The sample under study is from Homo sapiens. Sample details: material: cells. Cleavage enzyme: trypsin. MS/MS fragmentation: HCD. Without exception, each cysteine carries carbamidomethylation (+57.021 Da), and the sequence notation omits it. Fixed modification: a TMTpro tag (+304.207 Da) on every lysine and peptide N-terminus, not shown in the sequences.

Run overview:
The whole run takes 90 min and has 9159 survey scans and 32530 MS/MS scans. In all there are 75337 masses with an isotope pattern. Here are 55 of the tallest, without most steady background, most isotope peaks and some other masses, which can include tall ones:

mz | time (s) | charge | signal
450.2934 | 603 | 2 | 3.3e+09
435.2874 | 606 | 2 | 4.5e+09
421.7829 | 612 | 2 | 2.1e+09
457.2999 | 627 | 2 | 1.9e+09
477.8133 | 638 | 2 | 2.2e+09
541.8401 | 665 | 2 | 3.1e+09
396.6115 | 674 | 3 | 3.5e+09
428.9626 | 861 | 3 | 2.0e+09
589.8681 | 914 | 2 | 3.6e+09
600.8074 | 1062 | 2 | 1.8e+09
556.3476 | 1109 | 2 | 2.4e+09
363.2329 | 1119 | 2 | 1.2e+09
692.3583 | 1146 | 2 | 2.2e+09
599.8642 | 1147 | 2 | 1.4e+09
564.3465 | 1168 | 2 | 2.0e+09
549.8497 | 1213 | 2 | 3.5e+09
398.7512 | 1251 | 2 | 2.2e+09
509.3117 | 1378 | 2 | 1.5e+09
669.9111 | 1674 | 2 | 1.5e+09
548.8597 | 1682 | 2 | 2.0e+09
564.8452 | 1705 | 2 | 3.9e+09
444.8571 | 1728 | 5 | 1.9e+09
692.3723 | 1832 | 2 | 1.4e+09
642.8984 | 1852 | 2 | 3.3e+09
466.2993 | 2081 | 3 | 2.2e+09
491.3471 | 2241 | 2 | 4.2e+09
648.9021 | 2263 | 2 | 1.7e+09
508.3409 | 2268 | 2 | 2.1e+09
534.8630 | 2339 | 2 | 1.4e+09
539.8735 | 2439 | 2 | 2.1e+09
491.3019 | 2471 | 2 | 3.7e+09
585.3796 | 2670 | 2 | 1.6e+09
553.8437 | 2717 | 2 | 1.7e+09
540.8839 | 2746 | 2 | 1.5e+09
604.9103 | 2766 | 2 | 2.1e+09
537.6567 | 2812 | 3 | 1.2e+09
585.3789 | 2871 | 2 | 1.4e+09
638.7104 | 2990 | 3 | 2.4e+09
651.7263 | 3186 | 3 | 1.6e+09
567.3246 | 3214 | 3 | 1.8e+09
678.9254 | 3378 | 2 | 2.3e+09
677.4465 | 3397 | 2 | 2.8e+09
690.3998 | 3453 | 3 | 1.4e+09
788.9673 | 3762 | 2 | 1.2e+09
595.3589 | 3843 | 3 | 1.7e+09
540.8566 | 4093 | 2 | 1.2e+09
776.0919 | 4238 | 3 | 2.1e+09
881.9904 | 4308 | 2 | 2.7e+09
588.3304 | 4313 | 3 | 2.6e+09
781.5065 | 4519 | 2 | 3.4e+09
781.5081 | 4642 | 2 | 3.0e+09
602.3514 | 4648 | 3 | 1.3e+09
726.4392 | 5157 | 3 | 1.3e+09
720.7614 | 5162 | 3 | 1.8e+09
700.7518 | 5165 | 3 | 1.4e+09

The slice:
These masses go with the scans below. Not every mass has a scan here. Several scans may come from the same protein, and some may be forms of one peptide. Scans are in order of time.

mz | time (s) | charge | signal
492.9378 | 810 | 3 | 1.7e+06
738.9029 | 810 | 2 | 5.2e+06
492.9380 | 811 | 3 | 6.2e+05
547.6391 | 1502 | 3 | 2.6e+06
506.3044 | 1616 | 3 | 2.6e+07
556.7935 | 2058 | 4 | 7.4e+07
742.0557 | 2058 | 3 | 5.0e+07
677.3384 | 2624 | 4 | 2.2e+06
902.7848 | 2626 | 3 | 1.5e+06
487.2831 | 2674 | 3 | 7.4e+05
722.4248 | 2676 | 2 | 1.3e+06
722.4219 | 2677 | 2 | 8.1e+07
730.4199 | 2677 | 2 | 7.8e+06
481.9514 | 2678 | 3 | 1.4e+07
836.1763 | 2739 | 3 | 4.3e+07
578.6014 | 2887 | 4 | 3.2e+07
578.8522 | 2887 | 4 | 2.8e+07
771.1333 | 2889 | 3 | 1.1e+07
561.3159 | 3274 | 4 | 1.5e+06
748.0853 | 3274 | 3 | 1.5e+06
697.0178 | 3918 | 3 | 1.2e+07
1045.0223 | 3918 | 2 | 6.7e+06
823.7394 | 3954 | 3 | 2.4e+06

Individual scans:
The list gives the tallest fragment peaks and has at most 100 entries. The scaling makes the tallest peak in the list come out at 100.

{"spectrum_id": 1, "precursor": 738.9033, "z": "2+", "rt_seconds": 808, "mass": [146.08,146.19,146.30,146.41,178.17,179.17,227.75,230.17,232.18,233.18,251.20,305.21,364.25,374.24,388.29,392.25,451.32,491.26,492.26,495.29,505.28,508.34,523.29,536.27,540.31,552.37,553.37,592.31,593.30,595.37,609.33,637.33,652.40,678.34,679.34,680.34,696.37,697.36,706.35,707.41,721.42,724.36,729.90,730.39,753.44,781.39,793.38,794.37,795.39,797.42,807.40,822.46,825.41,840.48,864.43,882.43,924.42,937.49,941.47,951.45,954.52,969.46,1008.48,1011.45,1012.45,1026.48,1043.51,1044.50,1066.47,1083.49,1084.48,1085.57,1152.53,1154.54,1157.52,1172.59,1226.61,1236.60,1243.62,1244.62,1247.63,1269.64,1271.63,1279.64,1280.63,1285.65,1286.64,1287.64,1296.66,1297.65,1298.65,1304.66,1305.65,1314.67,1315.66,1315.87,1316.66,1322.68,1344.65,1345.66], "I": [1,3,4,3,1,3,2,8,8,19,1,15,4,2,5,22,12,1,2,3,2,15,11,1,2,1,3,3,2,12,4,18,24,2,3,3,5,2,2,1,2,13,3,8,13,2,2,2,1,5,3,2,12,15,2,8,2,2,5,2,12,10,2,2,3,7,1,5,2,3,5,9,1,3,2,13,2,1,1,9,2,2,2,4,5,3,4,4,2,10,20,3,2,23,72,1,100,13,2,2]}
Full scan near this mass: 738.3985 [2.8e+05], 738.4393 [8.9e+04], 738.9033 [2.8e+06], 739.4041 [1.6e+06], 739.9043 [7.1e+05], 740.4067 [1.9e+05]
Fragment annotation:
305.21,cleaved tag
364.25,a1
392.25,b1
451.32,y1
495.29,a2
505.28,b2-H2O
508.34,y2
523.29,b2
595.37,y3
609.33,a3
637.33,b3
652.40,y4
696.37,a4
706.35,b4-H2O
724.36,b4
729.90,parent-H2O++
730.39,parent-NH3++
753.44,y5
797.42,a5
807.40,b5-H2O
822.46,y6-H2O
825.41,b5
840.48,y6
864.43,b6-H2O
882.43,b6
937.49,y7-NH3
941.47,a7
951.45,b7-H2O
954.52,y7
969.46,b7
1008.48,b8-H2O
1026.48,b8
Ranked matches:
#1 SMNSTGSGK (very high, 99%)
Source protein: Protein ITPRID2 (ITPRID2, P28290)

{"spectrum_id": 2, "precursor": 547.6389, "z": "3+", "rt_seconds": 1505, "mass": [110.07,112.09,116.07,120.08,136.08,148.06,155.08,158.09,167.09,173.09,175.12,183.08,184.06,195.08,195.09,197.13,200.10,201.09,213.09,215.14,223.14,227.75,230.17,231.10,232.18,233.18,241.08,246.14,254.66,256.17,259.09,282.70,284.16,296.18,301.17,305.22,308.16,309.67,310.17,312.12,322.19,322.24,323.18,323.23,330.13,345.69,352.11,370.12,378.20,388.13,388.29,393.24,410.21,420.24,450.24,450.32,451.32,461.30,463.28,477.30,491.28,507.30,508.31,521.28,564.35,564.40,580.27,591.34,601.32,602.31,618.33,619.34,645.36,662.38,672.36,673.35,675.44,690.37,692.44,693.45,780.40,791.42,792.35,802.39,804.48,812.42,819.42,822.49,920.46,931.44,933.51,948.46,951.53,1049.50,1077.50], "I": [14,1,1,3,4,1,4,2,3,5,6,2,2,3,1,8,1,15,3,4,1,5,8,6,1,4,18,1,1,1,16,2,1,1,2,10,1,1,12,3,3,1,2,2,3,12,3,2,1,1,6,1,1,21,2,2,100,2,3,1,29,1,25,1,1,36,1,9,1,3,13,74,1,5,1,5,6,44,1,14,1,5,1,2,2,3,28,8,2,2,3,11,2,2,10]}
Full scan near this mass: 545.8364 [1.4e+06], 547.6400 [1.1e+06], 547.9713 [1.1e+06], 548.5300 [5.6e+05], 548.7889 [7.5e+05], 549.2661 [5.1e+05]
Fragment annotation:
173.09,int AE-CO
183.08,int AE-H2O
200.10,int AQ
201.09,int AE
231.10,int EE-CO
241.08,int EE-H2O
259.09,int EE
282.70,y2++
305.22,cleaved tag
312.12,int AEE-H2O
330.13,int AEE
370.12,int EEE-H2O
388.13,int EEE
420.24,b1
451.32,y1
463.28,a2
491.28,b2
564.40,y2
591.34,a3
601.32,b3-H2O
602.31,b3-NH3
619.34,b3
662.38,a4
673.35,b4-NH3
675.44,y3-H2O
690.37,b4
693.45,y3
791.42,a5
802.39,b5-NH3
804.48,y4-H2O
819.42,b5
822.49,y4
920.46,a6
931.44,b6-NH3
948.46,b6
951.53,y5
1049.50,a7
1077.50,b7
Ranked matches:
#1 DAQAEEEIK (very high, 99%)
Source protein: Structural maintenance of chromosomes protein 1A (SMC1A, Q14683)

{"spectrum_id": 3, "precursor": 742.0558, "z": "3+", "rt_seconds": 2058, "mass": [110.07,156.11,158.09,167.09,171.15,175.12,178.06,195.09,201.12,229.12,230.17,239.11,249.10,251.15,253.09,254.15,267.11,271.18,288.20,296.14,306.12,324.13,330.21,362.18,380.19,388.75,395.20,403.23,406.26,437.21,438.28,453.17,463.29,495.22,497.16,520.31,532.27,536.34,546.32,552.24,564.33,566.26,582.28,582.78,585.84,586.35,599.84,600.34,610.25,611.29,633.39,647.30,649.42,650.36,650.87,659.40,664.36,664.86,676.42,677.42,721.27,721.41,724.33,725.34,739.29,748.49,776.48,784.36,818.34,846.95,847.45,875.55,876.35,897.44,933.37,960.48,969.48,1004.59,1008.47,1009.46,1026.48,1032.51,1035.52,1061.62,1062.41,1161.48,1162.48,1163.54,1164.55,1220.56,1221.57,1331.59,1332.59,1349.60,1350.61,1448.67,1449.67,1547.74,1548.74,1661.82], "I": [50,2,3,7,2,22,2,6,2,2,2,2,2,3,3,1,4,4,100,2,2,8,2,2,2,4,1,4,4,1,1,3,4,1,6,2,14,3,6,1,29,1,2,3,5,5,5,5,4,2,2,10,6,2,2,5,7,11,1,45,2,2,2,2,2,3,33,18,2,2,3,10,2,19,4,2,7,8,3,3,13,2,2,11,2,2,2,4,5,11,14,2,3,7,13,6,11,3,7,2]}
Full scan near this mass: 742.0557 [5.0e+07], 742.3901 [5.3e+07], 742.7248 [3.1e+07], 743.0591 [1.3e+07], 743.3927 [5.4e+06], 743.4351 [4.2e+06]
Fragment annotation:
110.07,Imm-H
158.09,y1-NH3
167.09,int GH-CO
175.12,y1
195.09,int GH
201.12,int VE-CO
229.12,int VE
239.11,int HE-CO
249.10,int HE-H2O
251.15,int LH
253.09,int HD
267.11,int HE
271.18,y2-NH3
288.20,y2
306.12,int EGH-H2O
324.13,int EGH
362.18,int HEL-H2O
380.19,int HEL
403.23,y3
406.26,b1
437.21,int GHEL
453.17,int EGHE
463.29,b2
495.22,int ELHD
497.16,int HDED
532.27,y4
536.34,a3
546.32,b3-H2O
564.33,b3
582.28,y9++
582.78,y9++ iso1
599.84,b9++
600.34,b9++ iso1
647.30,y5
649.42,a4
659.40,b4-H2O
664.36,b10++
664.86,b10++ iso1
677.42,b4
748.49,a5
776.48,b5
784.36,y6
846.95,b13++
847.45,b13++ iso1
875.55,b6
897.44,y7
1004.59,b7
1008.47,y8-H2O
1009.46,y8-NH3
1026.48,y8
1061.62,b8
1163.54,y9
1164.55,y9 iso1
1220.56,y10
1221.57,y10 iso1
1331.59,y11-H2O
1349.60,y11
1448.67,y12
1547.74,y13
Ranked matches:
#1 TGTIVVEGHELHDEDIR (very high, 99%)
Source protein: Isoleucine--tRNA ligase, cytoplasmic (IARS1, P41252)

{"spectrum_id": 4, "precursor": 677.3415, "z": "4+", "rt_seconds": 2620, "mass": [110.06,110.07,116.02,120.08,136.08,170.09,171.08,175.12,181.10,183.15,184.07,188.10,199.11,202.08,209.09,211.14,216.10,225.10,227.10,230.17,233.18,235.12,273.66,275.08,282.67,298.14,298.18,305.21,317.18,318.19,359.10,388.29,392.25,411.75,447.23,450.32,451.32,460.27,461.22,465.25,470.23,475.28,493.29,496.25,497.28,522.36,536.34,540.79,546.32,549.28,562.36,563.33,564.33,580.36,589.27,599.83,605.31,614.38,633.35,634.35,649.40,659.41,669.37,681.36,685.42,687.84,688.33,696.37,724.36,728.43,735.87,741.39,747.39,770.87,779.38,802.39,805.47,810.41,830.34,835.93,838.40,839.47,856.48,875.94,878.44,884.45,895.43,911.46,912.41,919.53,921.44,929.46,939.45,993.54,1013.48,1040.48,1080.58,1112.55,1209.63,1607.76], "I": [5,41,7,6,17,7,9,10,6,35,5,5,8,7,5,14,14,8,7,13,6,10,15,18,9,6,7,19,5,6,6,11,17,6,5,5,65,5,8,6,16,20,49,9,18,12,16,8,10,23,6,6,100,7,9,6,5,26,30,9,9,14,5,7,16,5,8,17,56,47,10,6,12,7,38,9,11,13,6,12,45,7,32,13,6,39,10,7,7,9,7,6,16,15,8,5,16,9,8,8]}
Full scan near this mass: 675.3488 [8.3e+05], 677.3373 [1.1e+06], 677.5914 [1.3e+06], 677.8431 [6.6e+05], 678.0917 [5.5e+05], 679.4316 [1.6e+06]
Fragment annotation:
110.07,Imm-H
120.08,Imm-F
136.08,Imm-Y
181.10,int TP-H2O
183.15,int PL-CO
184.07,int SN-H2O
188.10,int NT-CO
199.11,int TP
202.08,int SN
211.14,int PL
216.10,int NT
225.10,int SH
275.08,int CN
298.18,int PLS
305.21,cleaved tag
392.25,b1
451.32,y1
475.28,b2-H2O
493.29,b2
497.28,y5++
536.34,a3
540.79,y6++
546.32,b3-H2O
564.33,b3
605.31,y7++
614.38,y2
688.33,int PLSNFE
696.37,a4
724.36,b4
728.43,y3
735.87,y9++
770.87,y10-NH3++
779.38,y10++
810.41,a5
835.93,y11++
838.40,b5
856.48,y4
875.94,y12-NH3++
884.45,y12++
911.46,a6
921.44,b6-H2O
939.45,b6
993.54,y5
1080.58,y6
1209.63,y7
Ranked matches:
#1 STACNTPLSNFESHQNYK (very high, 99%)
Source protein: Isoleucine--tRNA ligase, cytoplasmic (IARS1, P41252)

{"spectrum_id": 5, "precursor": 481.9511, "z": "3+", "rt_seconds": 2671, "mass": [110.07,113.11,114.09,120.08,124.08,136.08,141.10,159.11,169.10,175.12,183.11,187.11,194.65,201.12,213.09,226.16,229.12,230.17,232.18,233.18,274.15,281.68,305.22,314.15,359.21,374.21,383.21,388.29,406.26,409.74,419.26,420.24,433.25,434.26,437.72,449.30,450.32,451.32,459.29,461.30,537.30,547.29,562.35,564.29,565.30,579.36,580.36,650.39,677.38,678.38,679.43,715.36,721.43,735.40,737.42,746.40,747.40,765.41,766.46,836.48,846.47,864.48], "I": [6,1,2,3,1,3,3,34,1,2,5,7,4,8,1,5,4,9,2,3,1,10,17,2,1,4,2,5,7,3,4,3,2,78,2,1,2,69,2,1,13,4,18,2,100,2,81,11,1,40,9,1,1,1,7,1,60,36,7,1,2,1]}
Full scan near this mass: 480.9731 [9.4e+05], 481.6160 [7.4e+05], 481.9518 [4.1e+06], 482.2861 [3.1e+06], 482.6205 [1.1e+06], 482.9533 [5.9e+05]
Fragment annotation:
159.11,int SV-CO
169.10,int SV-H2O
183.11,int LS-H2O
187.11,int SV
201.12,int LS
226.16,y1++
229.12,int VE
281.68,y2-H2O++
305.22,cleaved tag
406.26,a1
434.26,b1
451.32,y1
537.30,a2
547.29,b2-H2O
562.35,y2-H2O
565.30,b2
580.36,y2
650.39,a3
678.38,b3
679.43,y3
737.42,a4
747.40,b4-H2O
765.41,b4
766.46,y4
836.48,a5
846.47,b5-H2O
864.48,b5
Ranked matches:
#1 EMLSVEK (very high, 98%)
Source protein: Structural maintenance of chromosomes protein 1A (SMC1A, Q14683)

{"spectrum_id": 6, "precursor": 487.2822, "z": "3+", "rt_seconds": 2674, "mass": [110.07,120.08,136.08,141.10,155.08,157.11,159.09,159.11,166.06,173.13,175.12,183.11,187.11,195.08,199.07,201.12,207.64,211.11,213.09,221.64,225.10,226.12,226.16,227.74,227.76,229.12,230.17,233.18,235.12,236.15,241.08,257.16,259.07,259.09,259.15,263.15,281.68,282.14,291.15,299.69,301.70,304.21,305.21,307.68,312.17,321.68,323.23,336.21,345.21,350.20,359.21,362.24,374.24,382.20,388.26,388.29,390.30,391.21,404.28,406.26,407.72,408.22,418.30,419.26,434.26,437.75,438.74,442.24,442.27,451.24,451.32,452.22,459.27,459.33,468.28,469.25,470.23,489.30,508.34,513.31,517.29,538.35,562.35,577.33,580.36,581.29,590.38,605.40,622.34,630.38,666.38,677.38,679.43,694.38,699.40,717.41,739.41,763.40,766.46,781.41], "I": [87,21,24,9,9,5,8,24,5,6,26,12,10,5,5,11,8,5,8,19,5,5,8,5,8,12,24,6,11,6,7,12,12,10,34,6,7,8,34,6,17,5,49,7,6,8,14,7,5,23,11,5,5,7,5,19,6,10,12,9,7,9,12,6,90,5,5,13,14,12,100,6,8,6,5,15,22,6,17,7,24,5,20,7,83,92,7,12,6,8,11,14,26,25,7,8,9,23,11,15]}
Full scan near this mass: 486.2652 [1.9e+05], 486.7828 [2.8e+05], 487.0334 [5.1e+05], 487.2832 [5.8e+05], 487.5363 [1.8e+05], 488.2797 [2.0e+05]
Against scan 5, this peptide measures about 15.99 Da heavier. Recurring here: that scan's b1, y1, y1++, y2, y3 and y4. Shifted by that mass: scan 5's b2 to 581.29, b3 to 694.38, b4 to 781.41.
Fragment annotation:
226.16,y1++
281.68,y2-H2O++
305.21,cleaved tag
406.26,a1
434.26,b1
451.32,y1
517.29,b2-CH4SO
562.35,y2-H2O
580.36,y2
581.29,b2
630.38,b3-CH4SO
666.38,a3
679.43,y3
694.38,b3
717.41,b4-CH4SO
763.40,b4-H2O
766.46,y4
781.41,b4
Ranked matches:
#1 EM(+15.99)LSVEK (very high, 98%)
Source protein: Structural maintenance of chromosomes protein 1A (SMC1A, Q14683)

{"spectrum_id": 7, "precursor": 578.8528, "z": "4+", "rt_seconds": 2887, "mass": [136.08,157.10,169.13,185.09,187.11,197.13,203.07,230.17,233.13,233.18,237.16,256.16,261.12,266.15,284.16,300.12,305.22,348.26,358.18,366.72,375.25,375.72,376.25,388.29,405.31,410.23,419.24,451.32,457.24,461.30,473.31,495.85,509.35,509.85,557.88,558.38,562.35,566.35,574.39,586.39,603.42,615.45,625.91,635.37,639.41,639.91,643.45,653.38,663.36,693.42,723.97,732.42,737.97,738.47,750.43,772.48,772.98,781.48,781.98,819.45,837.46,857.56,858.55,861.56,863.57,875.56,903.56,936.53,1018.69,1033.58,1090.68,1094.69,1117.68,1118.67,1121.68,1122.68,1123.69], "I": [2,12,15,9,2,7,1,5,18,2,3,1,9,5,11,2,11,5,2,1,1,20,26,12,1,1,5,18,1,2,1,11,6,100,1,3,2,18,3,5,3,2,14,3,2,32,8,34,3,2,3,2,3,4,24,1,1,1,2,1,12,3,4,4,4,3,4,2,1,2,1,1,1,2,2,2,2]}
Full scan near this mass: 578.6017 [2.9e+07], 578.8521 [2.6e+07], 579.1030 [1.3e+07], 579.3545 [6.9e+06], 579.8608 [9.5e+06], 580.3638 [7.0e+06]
Fragment annotation:
136.08,Imm-Y
157.10,int SP-CO
169.13,int PV-CO
185.09,int SP
187.11,int VS
197.13,int PV
203.07,int SD
233.13,int PY-CO
261.12,int PY
266.15,int PVS-H2O
284.16,int PVS
300.12,int PSD
305.22,cleaved tag
348.26,a1
358.18,int PYP
366.72,y4-H2O++
375.72,y4++
376.25,b1
410.23,y5-H2O++
419.24,y5++
451.32,y1
457.24,int PYPV
473.31,b2
509.85,b4++
566.35,y2
586.39,b3
635.37,y3-H2O
639.91,b6++
643.45,int PLK
653.38,y3
693.42,int KPY
732.42,y4-H2O
737.97,b8++
738.47,b8++ iso1
750.43,y4
772.48,b9-H2O++
772.98,b9-H2O++ iso1
781.48,b9++
781.98,b9++ iso1
819.45,y5-H2O
837.46,y5
903.56,int PLKPY
936.53,y6
1018.69,b4
1033.58,y7
Ranked matches:
#1 APLKPYPVSPSDK selected as M+1 (very high, 99%)
Source protein: Isoleucine--tRNA ligase, cytoplasmic (IARS1, P41252)

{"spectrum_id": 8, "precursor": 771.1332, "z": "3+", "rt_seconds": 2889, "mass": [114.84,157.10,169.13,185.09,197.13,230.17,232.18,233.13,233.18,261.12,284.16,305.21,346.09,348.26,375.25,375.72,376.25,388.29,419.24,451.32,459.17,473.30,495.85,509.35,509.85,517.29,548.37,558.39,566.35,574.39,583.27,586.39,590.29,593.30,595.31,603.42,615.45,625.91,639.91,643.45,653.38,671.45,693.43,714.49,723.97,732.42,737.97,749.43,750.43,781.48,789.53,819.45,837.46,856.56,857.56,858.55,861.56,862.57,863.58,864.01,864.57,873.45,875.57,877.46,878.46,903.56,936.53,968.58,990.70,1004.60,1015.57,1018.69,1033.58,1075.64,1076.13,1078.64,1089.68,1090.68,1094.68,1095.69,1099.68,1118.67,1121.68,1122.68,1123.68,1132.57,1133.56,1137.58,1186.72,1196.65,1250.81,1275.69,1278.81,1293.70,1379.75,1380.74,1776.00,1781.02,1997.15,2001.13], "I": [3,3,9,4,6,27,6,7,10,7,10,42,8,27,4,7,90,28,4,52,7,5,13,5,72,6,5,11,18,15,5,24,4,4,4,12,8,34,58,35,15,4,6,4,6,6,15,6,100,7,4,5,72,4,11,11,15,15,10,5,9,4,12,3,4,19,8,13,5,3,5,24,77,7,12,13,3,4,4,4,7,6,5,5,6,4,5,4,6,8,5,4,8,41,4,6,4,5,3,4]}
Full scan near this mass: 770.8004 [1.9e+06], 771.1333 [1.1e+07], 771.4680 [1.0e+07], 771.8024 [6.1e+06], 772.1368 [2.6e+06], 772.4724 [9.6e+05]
Fragment annotation:
157.10,int SP-CO
169.13,int PV-CO
185.09,int SP
197.13,int PV
233.13,int PY-CO
261.12,int PY
284.16,int PVS
305.21,cleaved tag
348.26,a1
375.72,y4++
376.25,b1
419.24,y5++
451.32,y1
473.30,b2
509.85,b4++
517.29,y7++
558.39,a3
566.35,y2
583.27,int PVSPSD
586.39,b3
639.91,b6++
643.45,int PLK
653.38,y3
693.43,int KPY
732.42,y4-H2O
737.97,b8++
750.43,y4
781.48,b9++
819.45,y5-H2O
837.46,y5
903.56,int PLKPY
936.53,y6
968.58,y12++
990.70,a4
1015.57,y7-H2O
1018.69,b4
1033.58,y7
1196.65,y8
1250.81,a6
1275.69,y9-H2O
1278.81,b6
1293.70,y9
Ranked matches:
#1 APLKPYPVSPSDK (very high, 99%)
Source protein: Isoleucine--tRNA ligase, cytoplasmic (IARS1, P41252)

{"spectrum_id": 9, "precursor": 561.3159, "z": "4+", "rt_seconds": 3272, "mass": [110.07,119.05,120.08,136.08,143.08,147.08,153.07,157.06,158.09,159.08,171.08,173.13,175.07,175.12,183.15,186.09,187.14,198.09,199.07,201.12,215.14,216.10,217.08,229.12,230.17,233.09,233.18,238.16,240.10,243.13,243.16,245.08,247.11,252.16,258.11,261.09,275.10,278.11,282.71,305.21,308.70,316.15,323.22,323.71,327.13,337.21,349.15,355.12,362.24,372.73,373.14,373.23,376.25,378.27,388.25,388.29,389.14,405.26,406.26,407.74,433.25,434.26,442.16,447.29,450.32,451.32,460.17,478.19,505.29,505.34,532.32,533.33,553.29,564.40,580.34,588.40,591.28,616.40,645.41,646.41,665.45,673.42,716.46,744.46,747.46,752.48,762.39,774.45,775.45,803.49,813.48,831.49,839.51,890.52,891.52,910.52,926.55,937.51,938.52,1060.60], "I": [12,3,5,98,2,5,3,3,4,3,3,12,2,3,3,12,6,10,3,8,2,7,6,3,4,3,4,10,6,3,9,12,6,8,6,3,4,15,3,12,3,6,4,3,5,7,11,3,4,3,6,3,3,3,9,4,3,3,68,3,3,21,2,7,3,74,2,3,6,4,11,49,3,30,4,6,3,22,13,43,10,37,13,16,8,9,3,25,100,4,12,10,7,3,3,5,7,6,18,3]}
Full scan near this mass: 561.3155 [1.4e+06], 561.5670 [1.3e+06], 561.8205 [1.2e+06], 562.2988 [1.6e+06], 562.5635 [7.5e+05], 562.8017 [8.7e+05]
Fragment annotation:
198.09,int GAS-H2O
216.10,int GAS
282.71,y2++
305.21,cleaved tag
316.15,int SLD
355.12,int DEQ-H2O
373.14,int DEQ
378.27,a1
406.26,b1
451.32,y1
564.40,y2
588.40,a3
616.40,b3
665.45,y3
673.42,b4
716.46,a5
744.46,b5
752.48,y4
803.49,a6
813.48,b6-H2O
831.49,b6
839.51,y5
926.55,y6
Ranked matches:
#1 TPLGASLDEQSSSTLK (very high, 99%)
Source protein: Protein ITPRID2 (ITPRID2, P28290)

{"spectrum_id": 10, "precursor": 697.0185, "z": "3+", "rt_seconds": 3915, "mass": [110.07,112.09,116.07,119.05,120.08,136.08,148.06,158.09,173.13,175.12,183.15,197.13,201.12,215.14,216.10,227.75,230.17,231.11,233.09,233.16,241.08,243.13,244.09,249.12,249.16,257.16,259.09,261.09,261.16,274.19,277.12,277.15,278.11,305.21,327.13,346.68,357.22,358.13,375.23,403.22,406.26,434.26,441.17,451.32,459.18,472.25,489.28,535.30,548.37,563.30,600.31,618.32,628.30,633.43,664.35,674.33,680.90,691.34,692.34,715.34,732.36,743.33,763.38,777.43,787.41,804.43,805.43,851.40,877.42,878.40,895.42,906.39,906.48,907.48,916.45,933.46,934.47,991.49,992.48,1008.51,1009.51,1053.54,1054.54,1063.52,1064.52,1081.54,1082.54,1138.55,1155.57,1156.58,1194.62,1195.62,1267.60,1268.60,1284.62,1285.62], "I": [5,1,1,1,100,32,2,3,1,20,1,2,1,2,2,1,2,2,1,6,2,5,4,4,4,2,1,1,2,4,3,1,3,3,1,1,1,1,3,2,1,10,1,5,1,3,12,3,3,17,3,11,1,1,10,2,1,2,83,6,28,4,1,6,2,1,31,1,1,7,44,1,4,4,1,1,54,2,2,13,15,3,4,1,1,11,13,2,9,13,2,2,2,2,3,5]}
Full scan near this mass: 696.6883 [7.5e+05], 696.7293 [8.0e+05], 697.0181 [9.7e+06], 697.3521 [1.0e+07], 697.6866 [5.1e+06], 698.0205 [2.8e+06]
Fragment annotation:
112.09,Imm-R-NH3
120.08,Imm-F
136.08,Imm-Y
158.09,y1-NH3
173.13,int TV-CO
175.12,y1
201.12,int TV
215.14,int EI-CO
216.10,int NT
233.16,int FL-CO
241.08,int EE-H2O
243.13,int EI
244.09,int NE
249.12,int EF-CO
249.16,int LY-CO
257.16,y2-NH3
259.09,int EE
261.16,int FL
274.19,y2
277.12,int EF
277.15,int LY
278.11,int YN
305.21,cleaved tag
357.22,y3-H2O
358.13,int NEN
375.23,y3
406.26,a1
434.26,b1
459.18,int NENT
472.25,y4-NH3
489.28,y4
535.30,a2
563.30,b2
600.31,y5-H2O
618.32,y5
664.35,a3
674.33,b3-H2O
691.34,parent-NH3+++
692.34,b3
715.34,y6-NH3
732.36,y6
777.43,a4
787.41,b4-H2O
805.43,b4
877.42,y7-H2O
878.40,y7-NH3
895.42,y7
916.45,b5-H2O
934.47,b5
991.49,y8-NH3
992.48,y8-NH3 iso1
1008.51,y8
1009.51,y8 iso1
1053.54,a6
1063.52,b6-H2O
1064.52,b6-H2O iso1
1081.54,b6
1082.54,b6 iso1
1138.55,y9-NH3
1155.57,y9
1194.62,b7
1195.62,b7 iso1
1267.60,y10-NH3
1268.60,y10-NH3 iso1
1284.62,y10
Ranked matches:
#1 EEEIEFLYNENTVR (very high, 99%)
Source protein: Isoleucine--tRNA ligase, cytoplasmic (IARS1, P41252)

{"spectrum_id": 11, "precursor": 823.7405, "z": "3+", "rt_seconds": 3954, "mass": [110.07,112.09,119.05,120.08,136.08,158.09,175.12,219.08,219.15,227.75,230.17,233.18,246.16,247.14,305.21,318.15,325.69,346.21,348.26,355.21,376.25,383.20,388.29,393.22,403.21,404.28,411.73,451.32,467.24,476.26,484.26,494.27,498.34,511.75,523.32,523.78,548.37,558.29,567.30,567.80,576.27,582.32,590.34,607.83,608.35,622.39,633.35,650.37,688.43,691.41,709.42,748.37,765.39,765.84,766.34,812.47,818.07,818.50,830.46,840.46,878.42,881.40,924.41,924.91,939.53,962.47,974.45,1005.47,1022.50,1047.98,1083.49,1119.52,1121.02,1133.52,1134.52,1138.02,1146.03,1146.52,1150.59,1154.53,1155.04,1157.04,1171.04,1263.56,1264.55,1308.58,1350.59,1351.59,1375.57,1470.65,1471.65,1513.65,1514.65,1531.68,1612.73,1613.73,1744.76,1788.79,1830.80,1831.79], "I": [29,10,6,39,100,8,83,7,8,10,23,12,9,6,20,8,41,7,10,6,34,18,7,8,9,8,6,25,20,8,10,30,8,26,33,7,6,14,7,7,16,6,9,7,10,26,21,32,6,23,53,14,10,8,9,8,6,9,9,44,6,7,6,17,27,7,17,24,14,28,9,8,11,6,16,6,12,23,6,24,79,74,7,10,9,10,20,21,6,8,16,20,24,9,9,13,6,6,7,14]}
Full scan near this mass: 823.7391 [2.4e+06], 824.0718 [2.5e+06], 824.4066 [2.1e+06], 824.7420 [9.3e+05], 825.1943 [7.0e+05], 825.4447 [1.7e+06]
Fragment annotation:
112.09,Imm-R-NH3
120.08,Imm-F
136.08,Imm-Y
158.09,y1-NH3
175.12,y1
219.08,int SM
219.15,int FV-CO
246.16,y2
247.14,int FV
305.21,cleaved tag
318.15,int VSM
325.69,y5++
348.26,a1
376.25,b1
383.20,y6++
393.22,y3
476.26,y4-H2O
494.27,y4
511.75,y9++
523.32,b2
576.27,y10++
622.39,b3
633.35,y5-NH3
650.37,y5
691.41,b4-H2O
709.42,b4
748.37,y6-NH3
765.39,y6
765.84,y13++
766.34,y13++ iso1
812.47,a5
840.46,b5
924.41,y16++
939.53,b6
1005.47,y9-NH3
1022.50,y9
1133.52,y10-H2O
1134.52,y10-NH3
1263.56,y11-NH3
1350.59,y12-NH3
1351.59,y12-NH3 iso1
1513.65,y13-NH3
1514.65,y13-NH3 iso1
1612.73,y14-NH3
1613.73,y14-NH3 iso1
1830.80,y16-NH3
1831.79,y16-NH3 iso1
Ranked matches:
#1 AFVSMVYSEEGAEDRTFAR (very high, 99%)
Source protein: Structural maintenance of chromosomes protein 1A (SMC1A, Q14683)

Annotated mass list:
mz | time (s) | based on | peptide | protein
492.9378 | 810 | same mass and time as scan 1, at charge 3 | SMNSTGSGK | ITPRID2
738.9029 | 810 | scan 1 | SMNSTGSGK | ITPRID2
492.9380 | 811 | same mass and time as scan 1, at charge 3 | SMNSTGSGK | ITPRID2
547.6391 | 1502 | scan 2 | DAQAEEEIK | SMC1A
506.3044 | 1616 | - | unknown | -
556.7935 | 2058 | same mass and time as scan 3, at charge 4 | TGTIVVEGHELHDEDIR | IARS1
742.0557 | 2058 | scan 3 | TGTIVVEGHELHDEDIR | IARS1
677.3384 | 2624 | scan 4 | STACNTPLSNFESHQNYK | IARS1
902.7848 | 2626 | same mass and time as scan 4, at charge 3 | STACNTPLSNFESHQNYK | IARS1
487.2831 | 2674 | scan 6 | EM(+15.99)LSVEK | SMC1A
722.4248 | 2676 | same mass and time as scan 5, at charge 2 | EMLSVEK | SMC1A
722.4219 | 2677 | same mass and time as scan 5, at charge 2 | EMLSVEK | SMC1A
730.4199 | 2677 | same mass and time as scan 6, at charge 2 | EM(+15.99)LSVEK | SMC1A
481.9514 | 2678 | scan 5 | EMLSVEK | SMC1A
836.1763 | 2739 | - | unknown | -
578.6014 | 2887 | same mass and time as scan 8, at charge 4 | APLKPYPVSPSDK | IARS1
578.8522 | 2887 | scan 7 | APLKPYPVSPSDK selected as M+1 | IARS1
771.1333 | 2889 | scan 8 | APLKPYPVSPSDK | IARS1
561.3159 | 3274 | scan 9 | TPLGASLDEQSSSTLK | ITPRID2
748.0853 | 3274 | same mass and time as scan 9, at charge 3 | TPLGASLDEQSSSTLK | ITPRID2
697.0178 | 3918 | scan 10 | EEEIEFLYNENTVR | IARS1
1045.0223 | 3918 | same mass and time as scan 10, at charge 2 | EEEIEFLYNENTVR | IARS1
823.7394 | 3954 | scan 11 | AFVSMVYSEEGAEDRTFAR | SMC1A

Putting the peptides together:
- Scans 1 and 9: 2 peptides of Protein ITPRID2 (ITPRID2, P28290). These scans cover residues 87-102 and 153-161 of its 1259 residues.
- Scans 2, 5, 6 and 11: 3 peptides of Structural maintenance of chromosomes protein 1A (SMC1A, Q14683). These scans cover residues 78-96, 339-345 and 992-1000 of its 1233 residues.
- Scans 3, 4, 7, 8 and 10: 4 peptides of Isoleucine--tRNA ligase, cytoplasmic (IARS1, P41252). These scans cover residues 182-199, 673-686, 930-946 and 1039-1051 of its 1262 residues.